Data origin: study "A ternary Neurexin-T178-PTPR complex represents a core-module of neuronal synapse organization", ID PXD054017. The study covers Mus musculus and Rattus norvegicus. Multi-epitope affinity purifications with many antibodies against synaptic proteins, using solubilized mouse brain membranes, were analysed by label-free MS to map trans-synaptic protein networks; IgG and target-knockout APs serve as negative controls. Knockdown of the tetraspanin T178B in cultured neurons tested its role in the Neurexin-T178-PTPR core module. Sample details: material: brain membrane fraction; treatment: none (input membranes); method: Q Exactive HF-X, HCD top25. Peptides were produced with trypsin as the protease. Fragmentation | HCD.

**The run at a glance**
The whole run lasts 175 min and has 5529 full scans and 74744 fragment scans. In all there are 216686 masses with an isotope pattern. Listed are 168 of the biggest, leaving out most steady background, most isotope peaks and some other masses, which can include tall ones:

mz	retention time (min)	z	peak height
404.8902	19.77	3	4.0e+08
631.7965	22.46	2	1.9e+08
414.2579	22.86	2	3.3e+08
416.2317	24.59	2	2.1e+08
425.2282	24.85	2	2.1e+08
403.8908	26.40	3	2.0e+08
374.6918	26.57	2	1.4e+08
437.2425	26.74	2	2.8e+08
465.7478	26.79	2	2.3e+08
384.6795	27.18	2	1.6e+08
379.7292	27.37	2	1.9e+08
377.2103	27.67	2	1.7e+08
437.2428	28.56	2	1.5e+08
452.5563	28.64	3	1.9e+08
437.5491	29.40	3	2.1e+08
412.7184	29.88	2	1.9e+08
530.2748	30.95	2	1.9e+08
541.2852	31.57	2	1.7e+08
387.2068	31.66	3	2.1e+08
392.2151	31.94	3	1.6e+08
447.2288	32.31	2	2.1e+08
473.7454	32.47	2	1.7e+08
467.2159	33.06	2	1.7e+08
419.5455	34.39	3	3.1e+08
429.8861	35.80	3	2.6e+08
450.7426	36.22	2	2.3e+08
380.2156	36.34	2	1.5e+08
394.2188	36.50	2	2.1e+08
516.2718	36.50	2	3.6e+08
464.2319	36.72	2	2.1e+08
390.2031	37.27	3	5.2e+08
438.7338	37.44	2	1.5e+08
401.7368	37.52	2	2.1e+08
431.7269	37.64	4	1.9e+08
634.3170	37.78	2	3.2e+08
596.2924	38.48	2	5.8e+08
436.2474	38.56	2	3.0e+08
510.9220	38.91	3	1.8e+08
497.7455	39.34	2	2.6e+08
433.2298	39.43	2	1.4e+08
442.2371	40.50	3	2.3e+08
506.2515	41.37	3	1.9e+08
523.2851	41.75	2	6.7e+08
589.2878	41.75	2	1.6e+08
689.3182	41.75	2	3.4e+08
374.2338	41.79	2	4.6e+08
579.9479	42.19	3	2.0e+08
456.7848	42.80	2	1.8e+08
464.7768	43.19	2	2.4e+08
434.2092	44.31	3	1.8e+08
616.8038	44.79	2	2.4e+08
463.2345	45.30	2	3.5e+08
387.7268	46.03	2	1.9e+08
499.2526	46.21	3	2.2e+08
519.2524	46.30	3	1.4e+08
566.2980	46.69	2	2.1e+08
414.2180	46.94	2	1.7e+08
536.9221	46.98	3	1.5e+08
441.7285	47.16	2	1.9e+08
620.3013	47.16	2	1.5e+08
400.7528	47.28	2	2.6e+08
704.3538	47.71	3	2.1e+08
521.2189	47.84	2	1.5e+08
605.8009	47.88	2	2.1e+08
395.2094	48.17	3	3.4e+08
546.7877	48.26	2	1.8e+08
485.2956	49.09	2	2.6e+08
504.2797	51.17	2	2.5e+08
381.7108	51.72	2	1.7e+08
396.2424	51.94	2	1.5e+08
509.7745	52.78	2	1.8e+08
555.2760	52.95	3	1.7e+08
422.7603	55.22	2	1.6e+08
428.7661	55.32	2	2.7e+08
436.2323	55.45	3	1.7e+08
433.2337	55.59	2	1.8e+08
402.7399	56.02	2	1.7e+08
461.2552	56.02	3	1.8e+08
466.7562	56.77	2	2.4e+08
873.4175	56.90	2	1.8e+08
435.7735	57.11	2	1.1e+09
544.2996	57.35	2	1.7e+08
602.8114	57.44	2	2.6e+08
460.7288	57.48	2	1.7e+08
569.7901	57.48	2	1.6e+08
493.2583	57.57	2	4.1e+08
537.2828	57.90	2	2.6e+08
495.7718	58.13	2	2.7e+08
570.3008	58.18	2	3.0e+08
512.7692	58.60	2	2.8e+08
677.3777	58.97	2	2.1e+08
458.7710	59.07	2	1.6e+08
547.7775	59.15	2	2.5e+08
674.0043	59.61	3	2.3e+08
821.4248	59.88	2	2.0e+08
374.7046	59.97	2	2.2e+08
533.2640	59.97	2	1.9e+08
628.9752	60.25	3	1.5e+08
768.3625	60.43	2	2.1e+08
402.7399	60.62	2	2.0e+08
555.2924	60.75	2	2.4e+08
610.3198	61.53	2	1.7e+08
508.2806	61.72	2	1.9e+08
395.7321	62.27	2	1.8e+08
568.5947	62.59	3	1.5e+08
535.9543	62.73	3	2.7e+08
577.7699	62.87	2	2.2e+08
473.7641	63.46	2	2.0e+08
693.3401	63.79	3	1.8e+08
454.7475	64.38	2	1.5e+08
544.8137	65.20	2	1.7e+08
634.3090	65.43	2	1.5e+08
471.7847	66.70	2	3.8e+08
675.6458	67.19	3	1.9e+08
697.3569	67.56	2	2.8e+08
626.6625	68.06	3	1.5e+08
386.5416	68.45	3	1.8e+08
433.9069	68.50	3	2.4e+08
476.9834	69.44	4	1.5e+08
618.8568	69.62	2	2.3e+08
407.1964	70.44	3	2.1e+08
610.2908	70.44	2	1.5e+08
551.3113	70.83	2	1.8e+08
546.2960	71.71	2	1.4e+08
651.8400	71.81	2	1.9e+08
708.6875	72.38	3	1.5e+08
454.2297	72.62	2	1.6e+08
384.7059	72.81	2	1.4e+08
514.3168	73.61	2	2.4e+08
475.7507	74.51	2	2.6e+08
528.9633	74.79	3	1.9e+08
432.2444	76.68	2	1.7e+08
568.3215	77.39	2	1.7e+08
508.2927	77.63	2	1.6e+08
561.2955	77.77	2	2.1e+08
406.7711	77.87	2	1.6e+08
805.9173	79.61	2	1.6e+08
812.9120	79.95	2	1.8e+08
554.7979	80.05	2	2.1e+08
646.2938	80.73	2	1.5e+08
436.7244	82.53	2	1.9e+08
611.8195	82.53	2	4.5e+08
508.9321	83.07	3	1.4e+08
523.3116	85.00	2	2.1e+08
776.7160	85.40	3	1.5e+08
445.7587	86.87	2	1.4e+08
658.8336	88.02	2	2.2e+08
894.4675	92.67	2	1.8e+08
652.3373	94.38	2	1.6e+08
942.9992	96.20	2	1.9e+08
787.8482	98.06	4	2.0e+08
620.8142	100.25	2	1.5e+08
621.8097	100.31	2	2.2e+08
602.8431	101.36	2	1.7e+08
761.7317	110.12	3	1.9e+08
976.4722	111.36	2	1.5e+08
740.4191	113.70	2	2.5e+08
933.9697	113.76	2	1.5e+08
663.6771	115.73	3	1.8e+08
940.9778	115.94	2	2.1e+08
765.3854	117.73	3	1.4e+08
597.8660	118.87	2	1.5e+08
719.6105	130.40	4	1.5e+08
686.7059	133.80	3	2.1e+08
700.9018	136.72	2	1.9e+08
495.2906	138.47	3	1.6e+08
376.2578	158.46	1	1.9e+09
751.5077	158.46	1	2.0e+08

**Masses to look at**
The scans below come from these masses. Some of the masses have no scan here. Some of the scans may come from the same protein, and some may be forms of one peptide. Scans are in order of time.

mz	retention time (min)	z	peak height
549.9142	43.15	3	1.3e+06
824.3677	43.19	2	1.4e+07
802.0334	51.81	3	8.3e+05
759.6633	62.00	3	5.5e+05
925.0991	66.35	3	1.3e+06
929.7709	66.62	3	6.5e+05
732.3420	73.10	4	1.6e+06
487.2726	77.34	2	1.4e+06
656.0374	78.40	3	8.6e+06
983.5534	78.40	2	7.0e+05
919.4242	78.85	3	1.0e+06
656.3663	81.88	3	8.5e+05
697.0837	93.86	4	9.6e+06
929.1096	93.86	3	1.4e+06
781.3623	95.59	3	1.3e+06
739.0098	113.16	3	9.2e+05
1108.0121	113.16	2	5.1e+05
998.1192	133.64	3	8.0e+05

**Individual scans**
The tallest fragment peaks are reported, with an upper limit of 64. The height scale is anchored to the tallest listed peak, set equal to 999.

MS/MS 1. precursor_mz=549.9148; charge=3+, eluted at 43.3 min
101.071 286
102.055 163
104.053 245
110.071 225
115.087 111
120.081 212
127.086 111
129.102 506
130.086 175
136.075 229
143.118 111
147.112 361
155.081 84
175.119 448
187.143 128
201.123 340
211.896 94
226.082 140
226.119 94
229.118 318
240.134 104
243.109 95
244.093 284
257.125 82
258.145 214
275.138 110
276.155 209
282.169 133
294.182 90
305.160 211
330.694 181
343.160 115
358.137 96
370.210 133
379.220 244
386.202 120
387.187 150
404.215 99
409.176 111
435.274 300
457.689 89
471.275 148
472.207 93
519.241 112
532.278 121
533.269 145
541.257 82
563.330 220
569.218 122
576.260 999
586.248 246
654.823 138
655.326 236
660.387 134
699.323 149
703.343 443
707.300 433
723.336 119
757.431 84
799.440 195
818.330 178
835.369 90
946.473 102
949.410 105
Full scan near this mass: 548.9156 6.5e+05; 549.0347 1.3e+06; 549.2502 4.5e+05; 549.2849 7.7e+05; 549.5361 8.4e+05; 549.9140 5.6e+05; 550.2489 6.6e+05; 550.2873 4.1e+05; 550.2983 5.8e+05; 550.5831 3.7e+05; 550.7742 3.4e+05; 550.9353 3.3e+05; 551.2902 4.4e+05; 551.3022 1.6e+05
Identified fragments: {"y1 +K": 147.11, "y2 +E": 276.16, "y3 +Q": 404.22, "y4 +D": 519.24, "y5 +G": 576.26, "y6 +M": 707.30, "y7 +Q": 835.37, "y8 +N": 949.41, "b2 +VE": 229.12, "b3 +N": 343.16, "b4 +E": 472.21, "b5 +N": 586.25, "b6 +L": 699.32, "y1-H2O": 129.10, "y1-NH3": 130.09, "y2-H2O": 258.15, "y3-H2O": 386.20, "y3-NH3": 387.19, "y7-NH3": 818.33, "y7-H2O²⁺": 409.18, "b5-NH3": 569.22, "a2": 201.12, "internal EN-H2O": 226.08, "internal NQ": 243.11, "internal EN": 244.09, "internal NEN": 358.14, "immonium Q": 101.07, "immonium E": 102.06, "immonium M": 104.05}
Possible sequences:
  VENENLNQMGDQEK (0.99)

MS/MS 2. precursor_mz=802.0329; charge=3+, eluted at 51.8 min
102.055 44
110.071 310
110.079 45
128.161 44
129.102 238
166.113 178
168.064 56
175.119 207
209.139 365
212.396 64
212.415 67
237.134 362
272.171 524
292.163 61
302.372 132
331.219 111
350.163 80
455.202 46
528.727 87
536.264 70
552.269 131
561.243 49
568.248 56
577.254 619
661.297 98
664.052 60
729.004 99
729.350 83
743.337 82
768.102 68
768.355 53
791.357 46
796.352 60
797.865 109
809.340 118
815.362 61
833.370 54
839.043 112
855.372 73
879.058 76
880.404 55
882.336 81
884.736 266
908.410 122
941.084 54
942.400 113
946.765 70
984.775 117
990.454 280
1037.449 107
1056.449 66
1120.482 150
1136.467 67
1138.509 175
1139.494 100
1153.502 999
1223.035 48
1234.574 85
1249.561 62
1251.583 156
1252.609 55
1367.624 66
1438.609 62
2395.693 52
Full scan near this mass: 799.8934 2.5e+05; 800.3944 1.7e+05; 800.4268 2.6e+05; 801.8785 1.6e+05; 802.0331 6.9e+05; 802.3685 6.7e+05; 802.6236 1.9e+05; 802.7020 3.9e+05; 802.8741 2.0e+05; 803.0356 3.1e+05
Identified fragments: {"y1 +R": 175.12, "y2 +P": 272.17, "y5 +MEE": 661.30, "y7 +GH": 855.37, "y8 +S": 942.40, "y9 +N": 1056.45, "y9²⁺": 528.73, "y10 +P": 1153.50, "y10²⁺": 577.25, "y12 +TI": 1367.62, "b2 +KY": 292.16, "b7": 809.34, "b8 +V": 908.41, "b9 +E": 1037.45, "b10 +T": 1138.51, "b11 +I": 1251.58, "y10-NH3": 1136.47, "y10-H2O²⁺": 568.25, "y11-NH3": 1249.56, "b10-H2O": 1120.48, "b10-NH3²⁺": 561.24, "a8": 880.40, "parent-NH3³⁺": 796.35, "immonium E": 102.06, "immonium H": 110.07, "b10 iso1": 1139.49}
Possible sequences:
  KYSNSDNVETIPNSGHMEEPR (0.99)

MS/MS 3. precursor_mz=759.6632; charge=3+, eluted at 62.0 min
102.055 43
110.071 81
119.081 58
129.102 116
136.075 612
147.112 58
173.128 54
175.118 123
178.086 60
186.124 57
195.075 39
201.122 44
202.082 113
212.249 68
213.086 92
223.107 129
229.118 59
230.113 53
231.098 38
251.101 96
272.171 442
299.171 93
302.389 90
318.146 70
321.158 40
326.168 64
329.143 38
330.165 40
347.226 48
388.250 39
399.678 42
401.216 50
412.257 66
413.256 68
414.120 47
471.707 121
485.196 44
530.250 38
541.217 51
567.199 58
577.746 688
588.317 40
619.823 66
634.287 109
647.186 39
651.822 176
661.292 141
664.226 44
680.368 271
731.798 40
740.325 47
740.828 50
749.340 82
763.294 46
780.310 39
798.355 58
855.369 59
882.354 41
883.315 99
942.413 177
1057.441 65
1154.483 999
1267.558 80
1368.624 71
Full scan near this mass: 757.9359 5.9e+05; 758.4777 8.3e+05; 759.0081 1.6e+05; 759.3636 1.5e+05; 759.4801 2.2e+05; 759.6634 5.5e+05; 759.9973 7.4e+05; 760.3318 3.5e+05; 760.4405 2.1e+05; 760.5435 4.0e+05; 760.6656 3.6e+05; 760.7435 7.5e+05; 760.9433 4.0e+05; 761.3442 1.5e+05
Against scan 2, the neutral mass is about 127.11 Da lighter. Shared peaks include that scan's y1, y2, y5, y7 and y8.
Identified fragments: {"y1 +R": 175.12, "y2 +P": 272.17, "y3 +E": 401.22, "y4 +E": 530.25, "y5 +M": 661.29, "y6 +H": 798.36, "y6²⁺": 399.68, "y7 +G": 855.37, "y8 +S": 942.41, "y8²⁺": 471.71, "y9 +N(deam)": 1057.44, "y10 +P": 1154.48, "y10²⁺": 577.75, "y11 +I": 1267.56, "y11²⁺": 634.29, "y12 +T": 1368.62, "y13²⁺ +E": 749.34, "b2 +YS": 251.10, "b5 +NSD": 567.20, "b7 +NV": 780.31, "y13-H2O²⁺": 740.33, "y13-NH3²⁺": 740.83, "b6-NH3": 664.23, "b7-NH3": 763.29, "a2": 223.11, "internal VE-CO": 201.12, "internal SN": 202.08, "internal PN(deam)": 213.09, "internal VE": 229.12, "internal ET": 231.10, "internal IPN(deam)": 326.17, "internal DNV": 329.14, "internal VET": 330.17, "immonium E": 102.06, "immonium H": 110.07, "immonium Y": 136.08}
Possible sequences:
  YSNSDNVETIPN(deam)SGHMEEPR (0.99)

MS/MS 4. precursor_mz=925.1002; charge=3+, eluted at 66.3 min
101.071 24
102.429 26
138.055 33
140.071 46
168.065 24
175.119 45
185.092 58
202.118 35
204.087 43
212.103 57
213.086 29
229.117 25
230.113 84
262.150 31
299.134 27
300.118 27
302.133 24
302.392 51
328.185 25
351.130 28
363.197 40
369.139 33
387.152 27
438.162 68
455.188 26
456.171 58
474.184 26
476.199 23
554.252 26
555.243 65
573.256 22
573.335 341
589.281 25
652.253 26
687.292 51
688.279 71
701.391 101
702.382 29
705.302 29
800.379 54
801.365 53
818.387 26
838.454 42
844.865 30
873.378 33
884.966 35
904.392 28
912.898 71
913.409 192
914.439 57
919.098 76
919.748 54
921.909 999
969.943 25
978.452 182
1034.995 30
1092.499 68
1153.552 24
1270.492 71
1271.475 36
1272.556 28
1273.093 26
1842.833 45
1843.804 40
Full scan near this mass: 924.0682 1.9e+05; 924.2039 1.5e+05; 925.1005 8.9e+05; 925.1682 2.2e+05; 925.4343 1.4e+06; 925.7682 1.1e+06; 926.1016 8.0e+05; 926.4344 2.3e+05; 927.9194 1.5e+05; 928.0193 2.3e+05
Identified fragments: {"y1 +R": 175.12, "y2 +S": 262.15, "y3 +T": 363.20, "y5 +PL": 573.34, "y6 +Q": 701.39, "y7 +H": 838.45, "y10 +NNS": 1153.55, "y14²⁺": 801.37, "y15²⁺ +S": 844.87, "y16²⁺ +G": 873.38, "y17 +P": 1842.83, "y17²⁺": 921.91, "y18²⁺ +I": 978.45, "y19²⁺ +I": 1035.00, "y20²⁺ +D": 1092.50, "b2 +QT": 230.11, "b7": 705.30, "b8 +I": 818.39, "y17-H2O²⁺": 912.90, "y17-NH3²⁺": 913.41, "y18-NH3²⁺": 969.94, "b2-H2O": 212.10, "b2-NH3": 213.09, "b3-H2O": 299.13, "b3-NH3": 300.12, "b4-NH3": 387.15, "b5-NH3": 474.18, "b6-NH3": 573.26, "b7-H2O": 687.29, "b7-NH3": 688.28, "b8-H2O": 800.38, "b9-NH3": 914.44, "a1": 101.07, "a2": 202.12, "parent-H2O³⁺": 919.10, "internal DI": 229.12, "internal SVD": 302.13, "internal VDI": 328.19}
Possible sequences:
  QTSSSVDIIPGSC(cam)NSSNNSHQPLTSR (0.99)

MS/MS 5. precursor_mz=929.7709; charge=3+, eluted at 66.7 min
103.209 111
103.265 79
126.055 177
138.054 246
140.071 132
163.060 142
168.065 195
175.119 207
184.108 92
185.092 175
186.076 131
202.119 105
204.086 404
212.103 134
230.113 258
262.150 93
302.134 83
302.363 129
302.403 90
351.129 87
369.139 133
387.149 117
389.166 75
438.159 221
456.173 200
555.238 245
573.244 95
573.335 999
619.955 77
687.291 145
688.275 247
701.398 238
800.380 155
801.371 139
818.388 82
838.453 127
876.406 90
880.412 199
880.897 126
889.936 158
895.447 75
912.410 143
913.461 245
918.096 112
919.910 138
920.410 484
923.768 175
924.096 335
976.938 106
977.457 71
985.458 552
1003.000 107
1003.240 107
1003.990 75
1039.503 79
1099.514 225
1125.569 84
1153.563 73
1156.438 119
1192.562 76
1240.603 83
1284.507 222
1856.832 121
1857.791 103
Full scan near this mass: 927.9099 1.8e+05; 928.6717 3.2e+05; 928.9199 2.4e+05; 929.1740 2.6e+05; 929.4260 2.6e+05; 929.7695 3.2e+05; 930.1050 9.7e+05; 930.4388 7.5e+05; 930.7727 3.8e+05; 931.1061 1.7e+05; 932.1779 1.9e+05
Compared with scan 4, the neutral mass is about 14.01 Da heavier. Recurring here: scan 4's b2, b8, y1, y2, y5, y6, y7 and y10. Shifted by that mass, divided by the ion's charge: scan 4's y17 to 1856.83, y18²⁺ to 985.46, y20²⁺ to 1099.51.
Identified fragments: {"y1 +R": 175.12, "y2 +S": 262.15, "y5 +PLT": 573.34, "y6 +Q": 701.40, "y7 +H": 838.45, "y10 +NNS": 1153.56, "y11 +S": 1240.60, "y17": 1856.83, "y18²⁺ +I": 985.46, "y20²⁺ +DI": 1099.51, "y22²⁺ +SV": 1192.56, "b2 +QT": 230.11, "b8": 818.39, "y17-H2O²⁺": 919.91, "y17-NH3²⁺": 920.41, "y18-NH3²⁺": 976.94, "b2-H2O": 212.10, "b4-NH3": 387.15, "b6-NH3": 573.24, "b7-H2O": 687.29, "b7-NH3": 688.28, "b8-H2O": 800.38, "b8-NH3": 801.37, "b9-H2O": 913.46, "a2": 202.12, "parent-H2O³⁺": 923.77, "parent-NH3³⁺": 924.10, "internal SVD": 302.13, "internal SSVD": 389.17}
Possible sequences:
  QTSSSVDIIPGSC(pam)NSSNNSHQPLTSR (0.70)

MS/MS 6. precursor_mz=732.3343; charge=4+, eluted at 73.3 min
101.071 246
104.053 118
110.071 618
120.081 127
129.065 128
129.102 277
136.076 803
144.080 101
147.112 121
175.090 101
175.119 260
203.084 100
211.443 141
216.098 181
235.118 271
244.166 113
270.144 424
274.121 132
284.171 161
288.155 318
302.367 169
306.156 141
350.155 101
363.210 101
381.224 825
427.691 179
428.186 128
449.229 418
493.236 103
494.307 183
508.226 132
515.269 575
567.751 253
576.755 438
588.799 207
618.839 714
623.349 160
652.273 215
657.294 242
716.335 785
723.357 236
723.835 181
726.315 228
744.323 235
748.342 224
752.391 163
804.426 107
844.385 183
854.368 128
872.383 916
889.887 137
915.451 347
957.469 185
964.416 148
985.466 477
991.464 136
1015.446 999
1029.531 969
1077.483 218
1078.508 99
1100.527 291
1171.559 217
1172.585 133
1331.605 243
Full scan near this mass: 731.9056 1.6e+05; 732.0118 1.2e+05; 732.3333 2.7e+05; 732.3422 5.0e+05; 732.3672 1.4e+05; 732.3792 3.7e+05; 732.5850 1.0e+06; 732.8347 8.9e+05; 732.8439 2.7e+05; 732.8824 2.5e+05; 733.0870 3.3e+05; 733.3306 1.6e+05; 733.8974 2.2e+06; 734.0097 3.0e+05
Identified fragments: {"y1 +K": 147.11, "y2 +H": 284.17, "y3 +P": 381.22, "y4 +L": 494.31, "y5 +E": 623.35, "y6 +E": 752.39, "y7 +Y": 915.45, "y9 +GQ": 1100.53, "y10 +A": 1171.56, "y11 +C(cam)": 1331.61, "y15²⁺": 889.89, "b6": 657.29, "b7 +S": 744.32, "b8 +Q": 872.38, "b9 +L": 985.47, "b9²⁺": 493.24, "y1-H2O": 129.10, "y3-H2O": 363.21, "y7-H2O²⁺": 449.23, "b7-H2O": 726.32, "b8-H2O": 854.37, "b8-H2O²⁺": 427.69, "b8-NH3²⁺": 428.19, "b13-H2O²⁺": 723.84, "a7": 716.34, "a8": 844.39, "a9": 957.47, "internal AG": 129.07, "internal SQ": 216.10, "internal PH": 235.12, "immonium Q": 101.07, "immonium M": 104.05, "immonium H": 110.07, "immonium Y": 136.08}
Possible sequences:
  AREENGSQLYTTNMC(cam)AGQYEELPHK (0.99)

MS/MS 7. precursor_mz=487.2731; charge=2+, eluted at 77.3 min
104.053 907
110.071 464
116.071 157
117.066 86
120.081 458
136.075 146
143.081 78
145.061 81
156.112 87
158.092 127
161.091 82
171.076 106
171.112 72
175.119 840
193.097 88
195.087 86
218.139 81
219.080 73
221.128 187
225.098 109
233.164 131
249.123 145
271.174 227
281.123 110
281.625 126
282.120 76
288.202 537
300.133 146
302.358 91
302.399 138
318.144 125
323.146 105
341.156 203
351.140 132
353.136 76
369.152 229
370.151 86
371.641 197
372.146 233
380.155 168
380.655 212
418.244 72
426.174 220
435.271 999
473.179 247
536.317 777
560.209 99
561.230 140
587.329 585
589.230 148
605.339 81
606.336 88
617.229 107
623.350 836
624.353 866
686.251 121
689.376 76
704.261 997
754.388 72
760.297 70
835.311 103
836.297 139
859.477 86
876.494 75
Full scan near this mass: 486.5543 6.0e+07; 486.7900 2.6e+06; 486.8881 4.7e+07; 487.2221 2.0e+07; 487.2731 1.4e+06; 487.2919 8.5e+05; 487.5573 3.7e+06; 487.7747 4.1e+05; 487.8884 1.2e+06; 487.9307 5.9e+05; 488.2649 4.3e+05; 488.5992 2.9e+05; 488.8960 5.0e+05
Identified fragments: -
Possible sequences: not identified
Several fragments fit a peptide of similar m/z: SGSHGYDMSTFIR (3+, m/z 486.55): b2 145.06, y1 175.12, y2 288.20, b4 369.15, b5 426.17, y3 435.27, y4 536.32, b6 589.23, y5 623.35, b7 704.26, y6 754.39, b8 835.31

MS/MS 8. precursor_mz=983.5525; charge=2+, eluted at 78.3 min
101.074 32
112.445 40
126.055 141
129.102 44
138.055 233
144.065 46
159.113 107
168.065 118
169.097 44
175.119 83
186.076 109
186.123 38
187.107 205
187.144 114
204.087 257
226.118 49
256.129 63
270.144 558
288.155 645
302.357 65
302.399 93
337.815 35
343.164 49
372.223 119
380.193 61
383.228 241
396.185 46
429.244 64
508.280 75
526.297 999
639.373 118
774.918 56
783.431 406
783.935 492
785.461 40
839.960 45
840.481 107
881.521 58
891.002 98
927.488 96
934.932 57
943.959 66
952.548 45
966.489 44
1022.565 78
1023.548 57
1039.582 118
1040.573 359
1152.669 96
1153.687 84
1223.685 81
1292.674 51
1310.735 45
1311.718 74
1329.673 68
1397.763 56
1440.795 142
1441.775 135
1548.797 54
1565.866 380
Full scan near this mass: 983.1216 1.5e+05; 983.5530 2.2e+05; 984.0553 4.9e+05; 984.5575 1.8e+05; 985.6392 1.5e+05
Identified fragments: {"y3 +PQK": 372.22, "y4 +G": 429.24, "y5 +P": 526.30, "y6 +I": 639.37, "y8 +NK": 881.52, "y9 +A": 952.55, "y10 +S": 1039.58, "y11 +L": 1152.67, "y12 +A": 1223.69, "y13 +S": 1310.74, "y14 +S": 1397.76, "y16 +PA": 1565.87, "y16²⁺": 783.43, "y17²⁺ +L": 839.96, "b2 +SV": 187.11, "b3 +T": 288.16, "b15": 1440.80, "y1-H2O": 129.10, "y10-NH3": 1022.57, "y16-NH3": 1548.80, "y16-NH3²⁺": 774.92, "b2-H2O": 169.10, "b3-H2O": 270.14, "b4-H2O": 383.23, "a2": 159.11, "internal PQ": 226.12, "internal PAS": 256.13, "internal PASS": 343.16, "internal PGPQ": 380.19, "y16²⁺ iso1": 783.94, "y11 iso1": 1153.69, "b15 iso1": 1441.78}
Possible sequences:
  SVTLPASSALSANKIPGPQK (0.99)

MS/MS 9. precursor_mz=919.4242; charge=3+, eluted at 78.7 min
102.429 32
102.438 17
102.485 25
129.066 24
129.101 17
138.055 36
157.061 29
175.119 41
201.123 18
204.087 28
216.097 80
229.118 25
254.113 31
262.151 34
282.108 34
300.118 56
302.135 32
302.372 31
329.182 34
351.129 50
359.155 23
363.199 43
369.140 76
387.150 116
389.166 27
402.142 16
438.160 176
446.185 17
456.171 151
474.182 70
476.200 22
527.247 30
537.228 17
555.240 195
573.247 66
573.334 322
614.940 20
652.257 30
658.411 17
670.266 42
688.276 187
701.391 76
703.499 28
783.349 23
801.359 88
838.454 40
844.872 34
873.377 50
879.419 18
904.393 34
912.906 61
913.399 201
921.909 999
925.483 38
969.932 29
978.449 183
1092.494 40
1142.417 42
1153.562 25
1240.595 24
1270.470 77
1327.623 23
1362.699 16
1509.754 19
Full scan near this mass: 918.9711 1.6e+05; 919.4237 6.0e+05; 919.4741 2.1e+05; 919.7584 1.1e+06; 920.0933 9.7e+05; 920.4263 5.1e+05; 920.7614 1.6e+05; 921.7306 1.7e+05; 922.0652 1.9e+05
Relative to scan 4, the neutral mass is about 17.03 Da lighter. The peaks in common include scan 4's y5, y6, y7, y10, y15²⁺, y16²⁺, y17²⁺ and y18²⁺. Moved by the same mass: scan 4's b7 to 688.28, b8 to 801.36.
Identified fragments: {"y1 +R": 175.12, "y2 +S": 262.15, "y3 +T": 363.20, "y5 +PL": 573.33, "y6 +Q": 701.39, "y7 +H": 838.45, "y8 +S": 925.48, "y10 +NN": 1153.56, "y11 +S": 1240.60, "y12 +S": 1327.62, "y15²⁺ +SC(cam)N": 844.87, "y16²⁺ +G": 873.38, "y17²⁺ +P": 921.91, "y18²⁺ +I": 978.45, "b3 +(pyro)-QTS": 300.12, "b4 +S": 387.15, "b5 +S": 474.18, "b6 +V": 573.25, "b7 +D": 688.28, "b8 +I": 801.36, "y17-H2O²⁺": 912.91, "y18-NH3²⁺": 969.93, "b3-H2O": 282.11, "b4-H2O": 369.14, "b5-H2O": 456.17, "b6-H2O": 555.24, "b7-H2O": 670.27, "b8-H2O": 783.35, "a4": 359.16, "a5": 446.19, "internal DI-CO": 201.12, "internal DI": 229.12, "internal SVD": 302.14, "internal SSVD": 389.17, "internal PGSC(cam)": 402.14}
Possible sequences:
  (pyro)-QTSSSVDIIPGSC(cam)NSSNNSHQPLTSR (0.99)

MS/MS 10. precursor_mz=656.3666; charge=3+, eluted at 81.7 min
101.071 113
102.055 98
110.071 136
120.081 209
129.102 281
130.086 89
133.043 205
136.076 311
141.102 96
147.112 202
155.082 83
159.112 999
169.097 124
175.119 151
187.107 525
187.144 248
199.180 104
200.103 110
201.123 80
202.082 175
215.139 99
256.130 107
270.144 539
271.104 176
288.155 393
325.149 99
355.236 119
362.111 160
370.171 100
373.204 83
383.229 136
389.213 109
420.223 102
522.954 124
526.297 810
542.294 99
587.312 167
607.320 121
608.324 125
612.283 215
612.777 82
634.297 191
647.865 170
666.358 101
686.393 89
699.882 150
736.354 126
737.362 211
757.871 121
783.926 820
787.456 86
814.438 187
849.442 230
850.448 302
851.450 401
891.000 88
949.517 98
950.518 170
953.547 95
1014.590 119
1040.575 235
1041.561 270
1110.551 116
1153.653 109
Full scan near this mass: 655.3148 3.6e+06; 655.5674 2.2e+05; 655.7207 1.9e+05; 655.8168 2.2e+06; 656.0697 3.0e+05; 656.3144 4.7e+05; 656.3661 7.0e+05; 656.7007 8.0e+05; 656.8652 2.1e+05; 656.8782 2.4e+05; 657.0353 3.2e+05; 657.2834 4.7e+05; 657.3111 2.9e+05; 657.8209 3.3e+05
Against scan 8, the neutral mass is about 0.99 Da heavier. Recurring here: scan 8's b2, b3 and y5. Shifted by that mass, divided by the ion's charge: scan 8's y9 to 953.55, y10 to 1040.58, y11 to 1153.65, y16²⁺ to 783.93.
Identified fragments: {"y1 +K": 147.11, "y5": 526.30, "y9": 953.55, "y10 +S": 1040.58, "y11 +L": 1153.65, "y14²⁺ +SSA": 699.88, "y16²⁺ +PA": 783.93, "y18²⁺ +TL": 891.00, "b2 +SV": 187.11, "b3 +T": 288.16, "y1-H2O": 129.10, "y1-NH3": 130.09, "b2-H2O": 169.10, "b3-H2O": 270.14, "b4-H2O": 383.23, "a2": 159.11, "internal PG": 155.08, "internal TL-CO": 187.14, "internal VT": 201.12, "internal TL": 215.14, "internal PAS": 256.13, "immonium Q": 101.07, "y10 iso1": 1041.56}
Possible sequences:
  SVTLPASSALSAN(deam)KIPGPQK (0.85)

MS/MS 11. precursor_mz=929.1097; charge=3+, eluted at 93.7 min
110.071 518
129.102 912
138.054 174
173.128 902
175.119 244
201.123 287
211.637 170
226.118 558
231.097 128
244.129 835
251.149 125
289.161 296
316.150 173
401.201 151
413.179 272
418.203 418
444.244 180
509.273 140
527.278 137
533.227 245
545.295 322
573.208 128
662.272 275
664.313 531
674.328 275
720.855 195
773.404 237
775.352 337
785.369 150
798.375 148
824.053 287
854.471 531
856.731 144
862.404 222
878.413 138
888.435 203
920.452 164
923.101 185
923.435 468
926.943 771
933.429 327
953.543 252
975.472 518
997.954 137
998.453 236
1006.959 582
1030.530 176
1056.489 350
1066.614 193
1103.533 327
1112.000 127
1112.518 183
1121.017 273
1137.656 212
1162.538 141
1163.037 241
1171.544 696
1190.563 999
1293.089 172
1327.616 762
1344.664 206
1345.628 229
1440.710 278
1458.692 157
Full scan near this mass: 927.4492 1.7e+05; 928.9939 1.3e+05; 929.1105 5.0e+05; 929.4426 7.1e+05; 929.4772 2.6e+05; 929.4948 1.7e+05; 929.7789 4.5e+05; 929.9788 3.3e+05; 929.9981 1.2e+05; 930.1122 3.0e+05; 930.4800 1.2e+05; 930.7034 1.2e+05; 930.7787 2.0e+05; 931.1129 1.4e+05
Identified fragments: {"y1 +R": 175.12, "y2 +N": 289.16, "y3 +E": 418.20, "y4 +D": 533.23, "y5 +E": 662.27, "y6 +L": 775.35, "y7 +L": 888.44, "y8 +S": 975.47, "y9 +Q": 1103.53, "y10 +S": 1190.56, "y11 +H": 1327.62, "y11²⁺": 664.31, "y12 +I": 1440.71, "y12²⁺": 720.86, "y13²⁺ +E": 785.37, "y14²⁺ +W": 878.41, "y15²⁺ +P": 926.94, "y16²⁺ +C(cam)": 1006.96, "y17²⁺ +V": 1056.49, "y18²⁺ +E": 1121.02, "y19²⁺ +T": 1171.54, "y20³⁺ +K": 824.05, "y21²⁺ +D": 1293.09, "y21³⁺": 862.40, "b2 +SI": 201.12, "b3 +D": 316.15, "b4 +K": 444.24, "b5 +T": 545.30, "b6 +E": 674.33, "b7 +V": 773.40, "b8 +C(cam)": 933.43, "b11 +PWE": 1345.63, "b12 +I": 1458.69, "b13²⁺ +H": 798.38, "y16-H2O²⁺": 997.95, "y16-NH3²⁺": 998.45, "y18-H2O²⁺": 1112.00, "y18-NH3²⁺": 1112.52, "y19-H2O²⁺": 1162.54, "y19-NH3²⁺": 1163.04, "b5-H2O": 527.28, "a2": 173.13, "parent-H2O³⁺": 923.10, "parent-NH3³⁺": 923.44, "internal TE": 231.10, "internal DK": 244.13, "internal IH": 251.15, "internal PWE": 413.18, "internal C(cam)PWE": 573.21, "immonium H": 110.07}
Possible sequences:
  SIDKTEVC(cam)PWEIHSQSLLEDENR (0.99)

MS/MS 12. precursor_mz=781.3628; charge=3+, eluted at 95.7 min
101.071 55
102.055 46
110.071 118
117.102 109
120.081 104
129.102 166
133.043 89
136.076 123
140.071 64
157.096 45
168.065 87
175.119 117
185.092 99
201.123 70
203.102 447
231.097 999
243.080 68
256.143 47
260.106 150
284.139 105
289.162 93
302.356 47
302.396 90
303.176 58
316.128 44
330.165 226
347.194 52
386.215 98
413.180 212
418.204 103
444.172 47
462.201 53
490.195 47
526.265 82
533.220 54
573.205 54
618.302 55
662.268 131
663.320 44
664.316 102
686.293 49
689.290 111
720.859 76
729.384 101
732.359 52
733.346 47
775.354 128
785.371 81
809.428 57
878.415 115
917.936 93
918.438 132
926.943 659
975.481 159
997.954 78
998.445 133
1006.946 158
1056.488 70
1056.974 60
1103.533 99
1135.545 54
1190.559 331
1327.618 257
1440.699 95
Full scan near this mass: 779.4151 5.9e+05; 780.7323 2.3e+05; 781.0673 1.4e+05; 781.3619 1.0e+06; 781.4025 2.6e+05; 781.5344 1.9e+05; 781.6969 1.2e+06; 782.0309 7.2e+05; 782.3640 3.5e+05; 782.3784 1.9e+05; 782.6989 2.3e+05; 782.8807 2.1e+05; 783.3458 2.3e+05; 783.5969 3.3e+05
Relative to scan 11, this peptide measures about 443.24 Da lighter. Shared peaks include scan 11's y11²⁺, y12, y12²⁺, y13²⁺, y14²⁺, y15²⁺, y16²⁺ and y17²⁺. Shifted by that mass: that scan's b7 to 330.17 (b3 here), b8 to 490.20 (b4 here).
Identified fragments: {"y1 +R": 175.12, "y2 +N": 289.16, "y3 +E": 418.20, "y5 +ED": 662.27, "y6 +L": 775.35, "y8 +SL": 975.48, "y9 +Q": 1103.53, "y10 +S": 1190.56, "y11 +H": 1327.62, "y11²⁺": 664.32, "y12 +I": 1440.70, "y12²⁺": 720.86, "y13²⁺ +E": 785.37, "y14²⁺ +W": 878.42, "y15²⁺ +P": 926.94, "y16²⁺ +C(cam)": 1006.95, "y17²⁺ +V": 1056.49, "b2 +TE": 231.10, "b3 +V": 330.17, "b4 +C(cam)": 490.20, "y15-H2O²⁺": 917.94, "y15-NH3²⁺": 918.44, "y16-H2O²⁺": 997.95, "y16-NH3²⁺": 998.45, "a2": 203.10, "a4": 462.20, "internal SL": 201.12, "internal PW-CO": 256.14, "internal VC(cam)": 260.11, "internal PW": 284.14, "internal WE": 316.13, "internal PWE": 413.18, "internal C(cam)PW": 444.17, "internal PWEI": 526.27, "internal C(cam)PWE": 573.21, "internal PWEIH": 663.32, "immonium Q": 101.07, "immonium E": 102.06, "immonium H": 110.07, "immonium C(cam)": 133.04, "y17²⁺ iso1": 1056.97}
Possible sequences:
  TEVC(cam)PWEIHSQSLLEDENR (0.99)

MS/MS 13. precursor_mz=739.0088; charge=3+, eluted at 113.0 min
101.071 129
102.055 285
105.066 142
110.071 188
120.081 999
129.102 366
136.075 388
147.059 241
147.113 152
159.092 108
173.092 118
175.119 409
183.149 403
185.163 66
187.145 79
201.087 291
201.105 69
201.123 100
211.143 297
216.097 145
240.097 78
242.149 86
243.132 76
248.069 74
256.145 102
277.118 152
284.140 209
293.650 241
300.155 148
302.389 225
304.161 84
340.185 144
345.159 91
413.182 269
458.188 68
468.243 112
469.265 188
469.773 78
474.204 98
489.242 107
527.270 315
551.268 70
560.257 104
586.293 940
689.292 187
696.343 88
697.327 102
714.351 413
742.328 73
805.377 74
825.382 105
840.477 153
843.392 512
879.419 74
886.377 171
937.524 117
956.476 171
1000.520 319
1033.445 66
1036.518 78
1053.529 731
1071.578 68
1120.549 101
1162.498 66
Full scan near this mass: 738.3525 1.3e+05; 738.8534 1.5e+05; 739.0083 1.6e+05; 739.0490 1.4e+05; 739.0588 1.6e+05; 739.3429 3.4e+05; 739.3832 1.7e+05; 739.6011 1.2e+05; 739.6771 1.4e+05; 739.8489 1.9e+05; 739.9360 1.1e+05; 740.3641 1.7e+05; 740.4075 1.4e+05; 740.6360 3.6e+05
Identified fragments: {"y1 +R": 175.12, "y2 +E": 304.16, "y4 +NA": 489.24, "y5 +P": 586.29, "y5²⁺": 293.65, "y6 +Q": 714.35, "y7 +E": 843.39, "y8 +L": 956.48, "y9 +P": 1053.53, "y9²⁺": 527.27, "b2 +AE": 201.09, "b3 +V": 300.16, "b4 +C(pam)": 474.20, "b7 +PWE": 886.38, "b8 +F": 1033.45, "b9 +E": 1162.50, "y6-H2O": 696.34, "y6-NH3": 697.33, "y7-H2O": 825.38, "a2": 173.09, "internal PL-CO": 183.15, "internal PL": 211.14, "internal LE": 243.13, "internal PW-CO": 256.15, "internal EF": 277.12, "internal PW": 284.14, "internal EPL": 340.19, "internal PWE": 413.18, "internal C(pam)PW": 458.19, "internal PLEQ": 468.24, "internal PWEF": 560.26, "internal PWEFE": 689.29, "immonium Q": 101.07, "immonium E": 102.06, "immonium F": 120.08, "immonium W": 159.09}
Possible sequences:
  AEVC(pam)PWEFEPLEQPNAER (0.90)

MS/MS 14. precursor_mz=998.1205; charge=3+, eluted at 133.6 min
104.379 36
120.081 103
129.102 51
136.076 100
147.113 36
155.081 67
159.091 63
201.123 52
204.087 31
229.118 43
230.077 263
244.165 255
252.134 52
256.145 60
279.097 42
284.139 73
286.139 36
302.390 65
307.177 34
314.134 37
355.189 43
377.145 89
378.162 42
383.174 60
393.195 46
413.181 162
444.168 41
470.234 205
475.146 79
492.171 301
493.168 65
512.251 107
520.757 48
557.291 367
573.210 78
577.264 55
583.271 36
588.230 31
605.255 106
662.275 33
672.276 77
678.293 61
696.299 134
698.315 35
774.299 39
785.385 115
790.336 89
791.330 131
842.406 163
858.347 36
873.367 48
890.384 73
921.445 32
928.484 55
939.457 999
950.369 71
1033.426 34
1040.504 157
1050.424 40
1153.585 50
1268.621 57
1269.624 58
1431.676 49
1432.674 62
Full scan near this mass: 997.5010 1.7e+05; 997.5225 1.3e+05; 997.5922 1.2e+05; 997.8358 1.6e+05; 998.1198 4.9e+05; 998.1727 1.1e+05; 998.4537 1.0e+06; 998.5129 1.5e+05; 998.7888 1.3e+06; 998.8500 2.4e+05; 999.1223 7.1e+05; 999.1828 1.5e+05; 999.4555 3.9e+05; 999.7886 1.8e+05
Identified fragments: {"y1 +K": 147.11, "y2 +P": 244.17, "y5 +PSE": 557.29, "y7 +PM": 785.39, "y7²⁺": 393.20, "y8 +G": 842.41, "y9 +P": 939.46, "y9²⁺": 470.23, "y10 +T": 1040.50, "y10²⁺": 520.76, "y11 +L": 1153.59, "y12 +D": 1268.62, "y13 +Y": 1431.68, "b2 +DN": 230.08, "b3 +F": 377.15, "b4 +D": 492.17, "b5 +I": 605.26, "b6 +G": 662.28, "b8 +EV": 890.38, "b9 +C(cam)": 1050.42, "y1-H2O": 129.10, "y9-H2O": 921.45, "b4-NH3": 475.15, "b5-NH3": 588.23, "b7-NH3": 774.30, "b8-NH3": 873.37, "a5": 577.26, "internal PG": 155.08, "internal DI-CO": 201.12, "internal DI": 229.12, "internal PGP": 252.13, "internal PW-CO": 256.15, "internal YD": 279.10, "internal PW": 284.14, "internal DIG": 286.14, "internal PSE": 314.13, "internal VYD": 378.16, "internal PGPM": 383.17, "internal PWE": 413.18, "internal C(cam)PW": 444.17, "internal PWEV": 512.25, "internal C(cam)PWE": 573.21, "internal PWEVYD": 790.34, "immonium F": 120.08, "immonium Y": 136.08, "immonium W": 159.09, "b4 iso1": 493.17, "y12 iso1": 1269.62, "y13 iso1": 1432.67}
Possible sequences:
  DNFDIGEVC(cam)PWEVYDLTPGPMPSEPK (0.99)

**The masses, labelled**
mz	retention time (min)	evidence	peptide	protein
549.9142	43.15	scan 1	VENENLNQMGDQEK	Gpr158
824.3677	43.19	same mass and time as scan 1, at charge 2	VENENLNQMGDQEK	Gpr158
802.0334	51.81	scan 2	KYSNSDNVETIPNSGHMEEPR	Gpr158
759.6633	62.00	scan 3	YSNSDNVETIPN(deam)SGHMEEPR	Gpr158
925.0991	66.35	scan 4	QTSSSVDIIPGSC(cam)NSSNNSHQPLTSR	Gpr158
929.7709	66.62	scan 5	QTSSSVDIIPGSC(pam)NSSNNSHQPLTSR (uncertain)	Gpr158, if the peptide is right
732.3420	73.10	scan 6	AREENGSQLYTTNMC(cam)AGQYEELPHK	Gpr158
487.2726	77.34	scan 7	unknown	-
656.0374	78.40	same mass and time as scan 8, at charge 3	SVTLPASSALSANKIPGPQK	Gpr158
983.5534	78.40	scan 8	SVTLPASSALSANKIPGPQK	Gpr158
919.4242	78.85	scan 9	(pyro)-QTSSSVDIIPGSC(cam)NSSNNSHQPLTSR	Gpr158
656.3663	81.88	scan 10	SVTLPASSALSAN(deam)KIPGPQK	Gpr158
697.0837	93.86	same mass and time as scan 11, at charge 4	SIDKTEVC(cam)PWEIHSQSLLEDENR	Gpr158
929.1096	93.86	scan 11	SIDKTEVC(cam)PWEIHSQSLLEDENR	Gpr158
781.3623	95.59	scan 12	TEVC(cam)PWEIHSQSLLEDENR	Gpr158
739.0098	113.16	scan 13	AEVC(pam)PWEFEPLEQPNAER	Gpr158
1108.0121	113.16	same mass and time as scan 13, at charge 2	AEVC(pam)PWEFEPLEQPNAER	Gpr158
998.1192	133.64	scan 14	DNFDIGEVC(cam)PWEVYDLTPGPMPSEPK	Gpr158

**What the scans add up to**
- Scans 1, 2, 3, 4, 6, 8, 9, 10, 11, 12, 13 and 14: 10 peptides of Metabotropic glycine receptor (Gpr158, Q8C419). These scans cover residues 942-962, 993-1018, 1059-1081, 1093-1117 and 1123-1200 of its 1200 residues. Scan 5 may belong here too.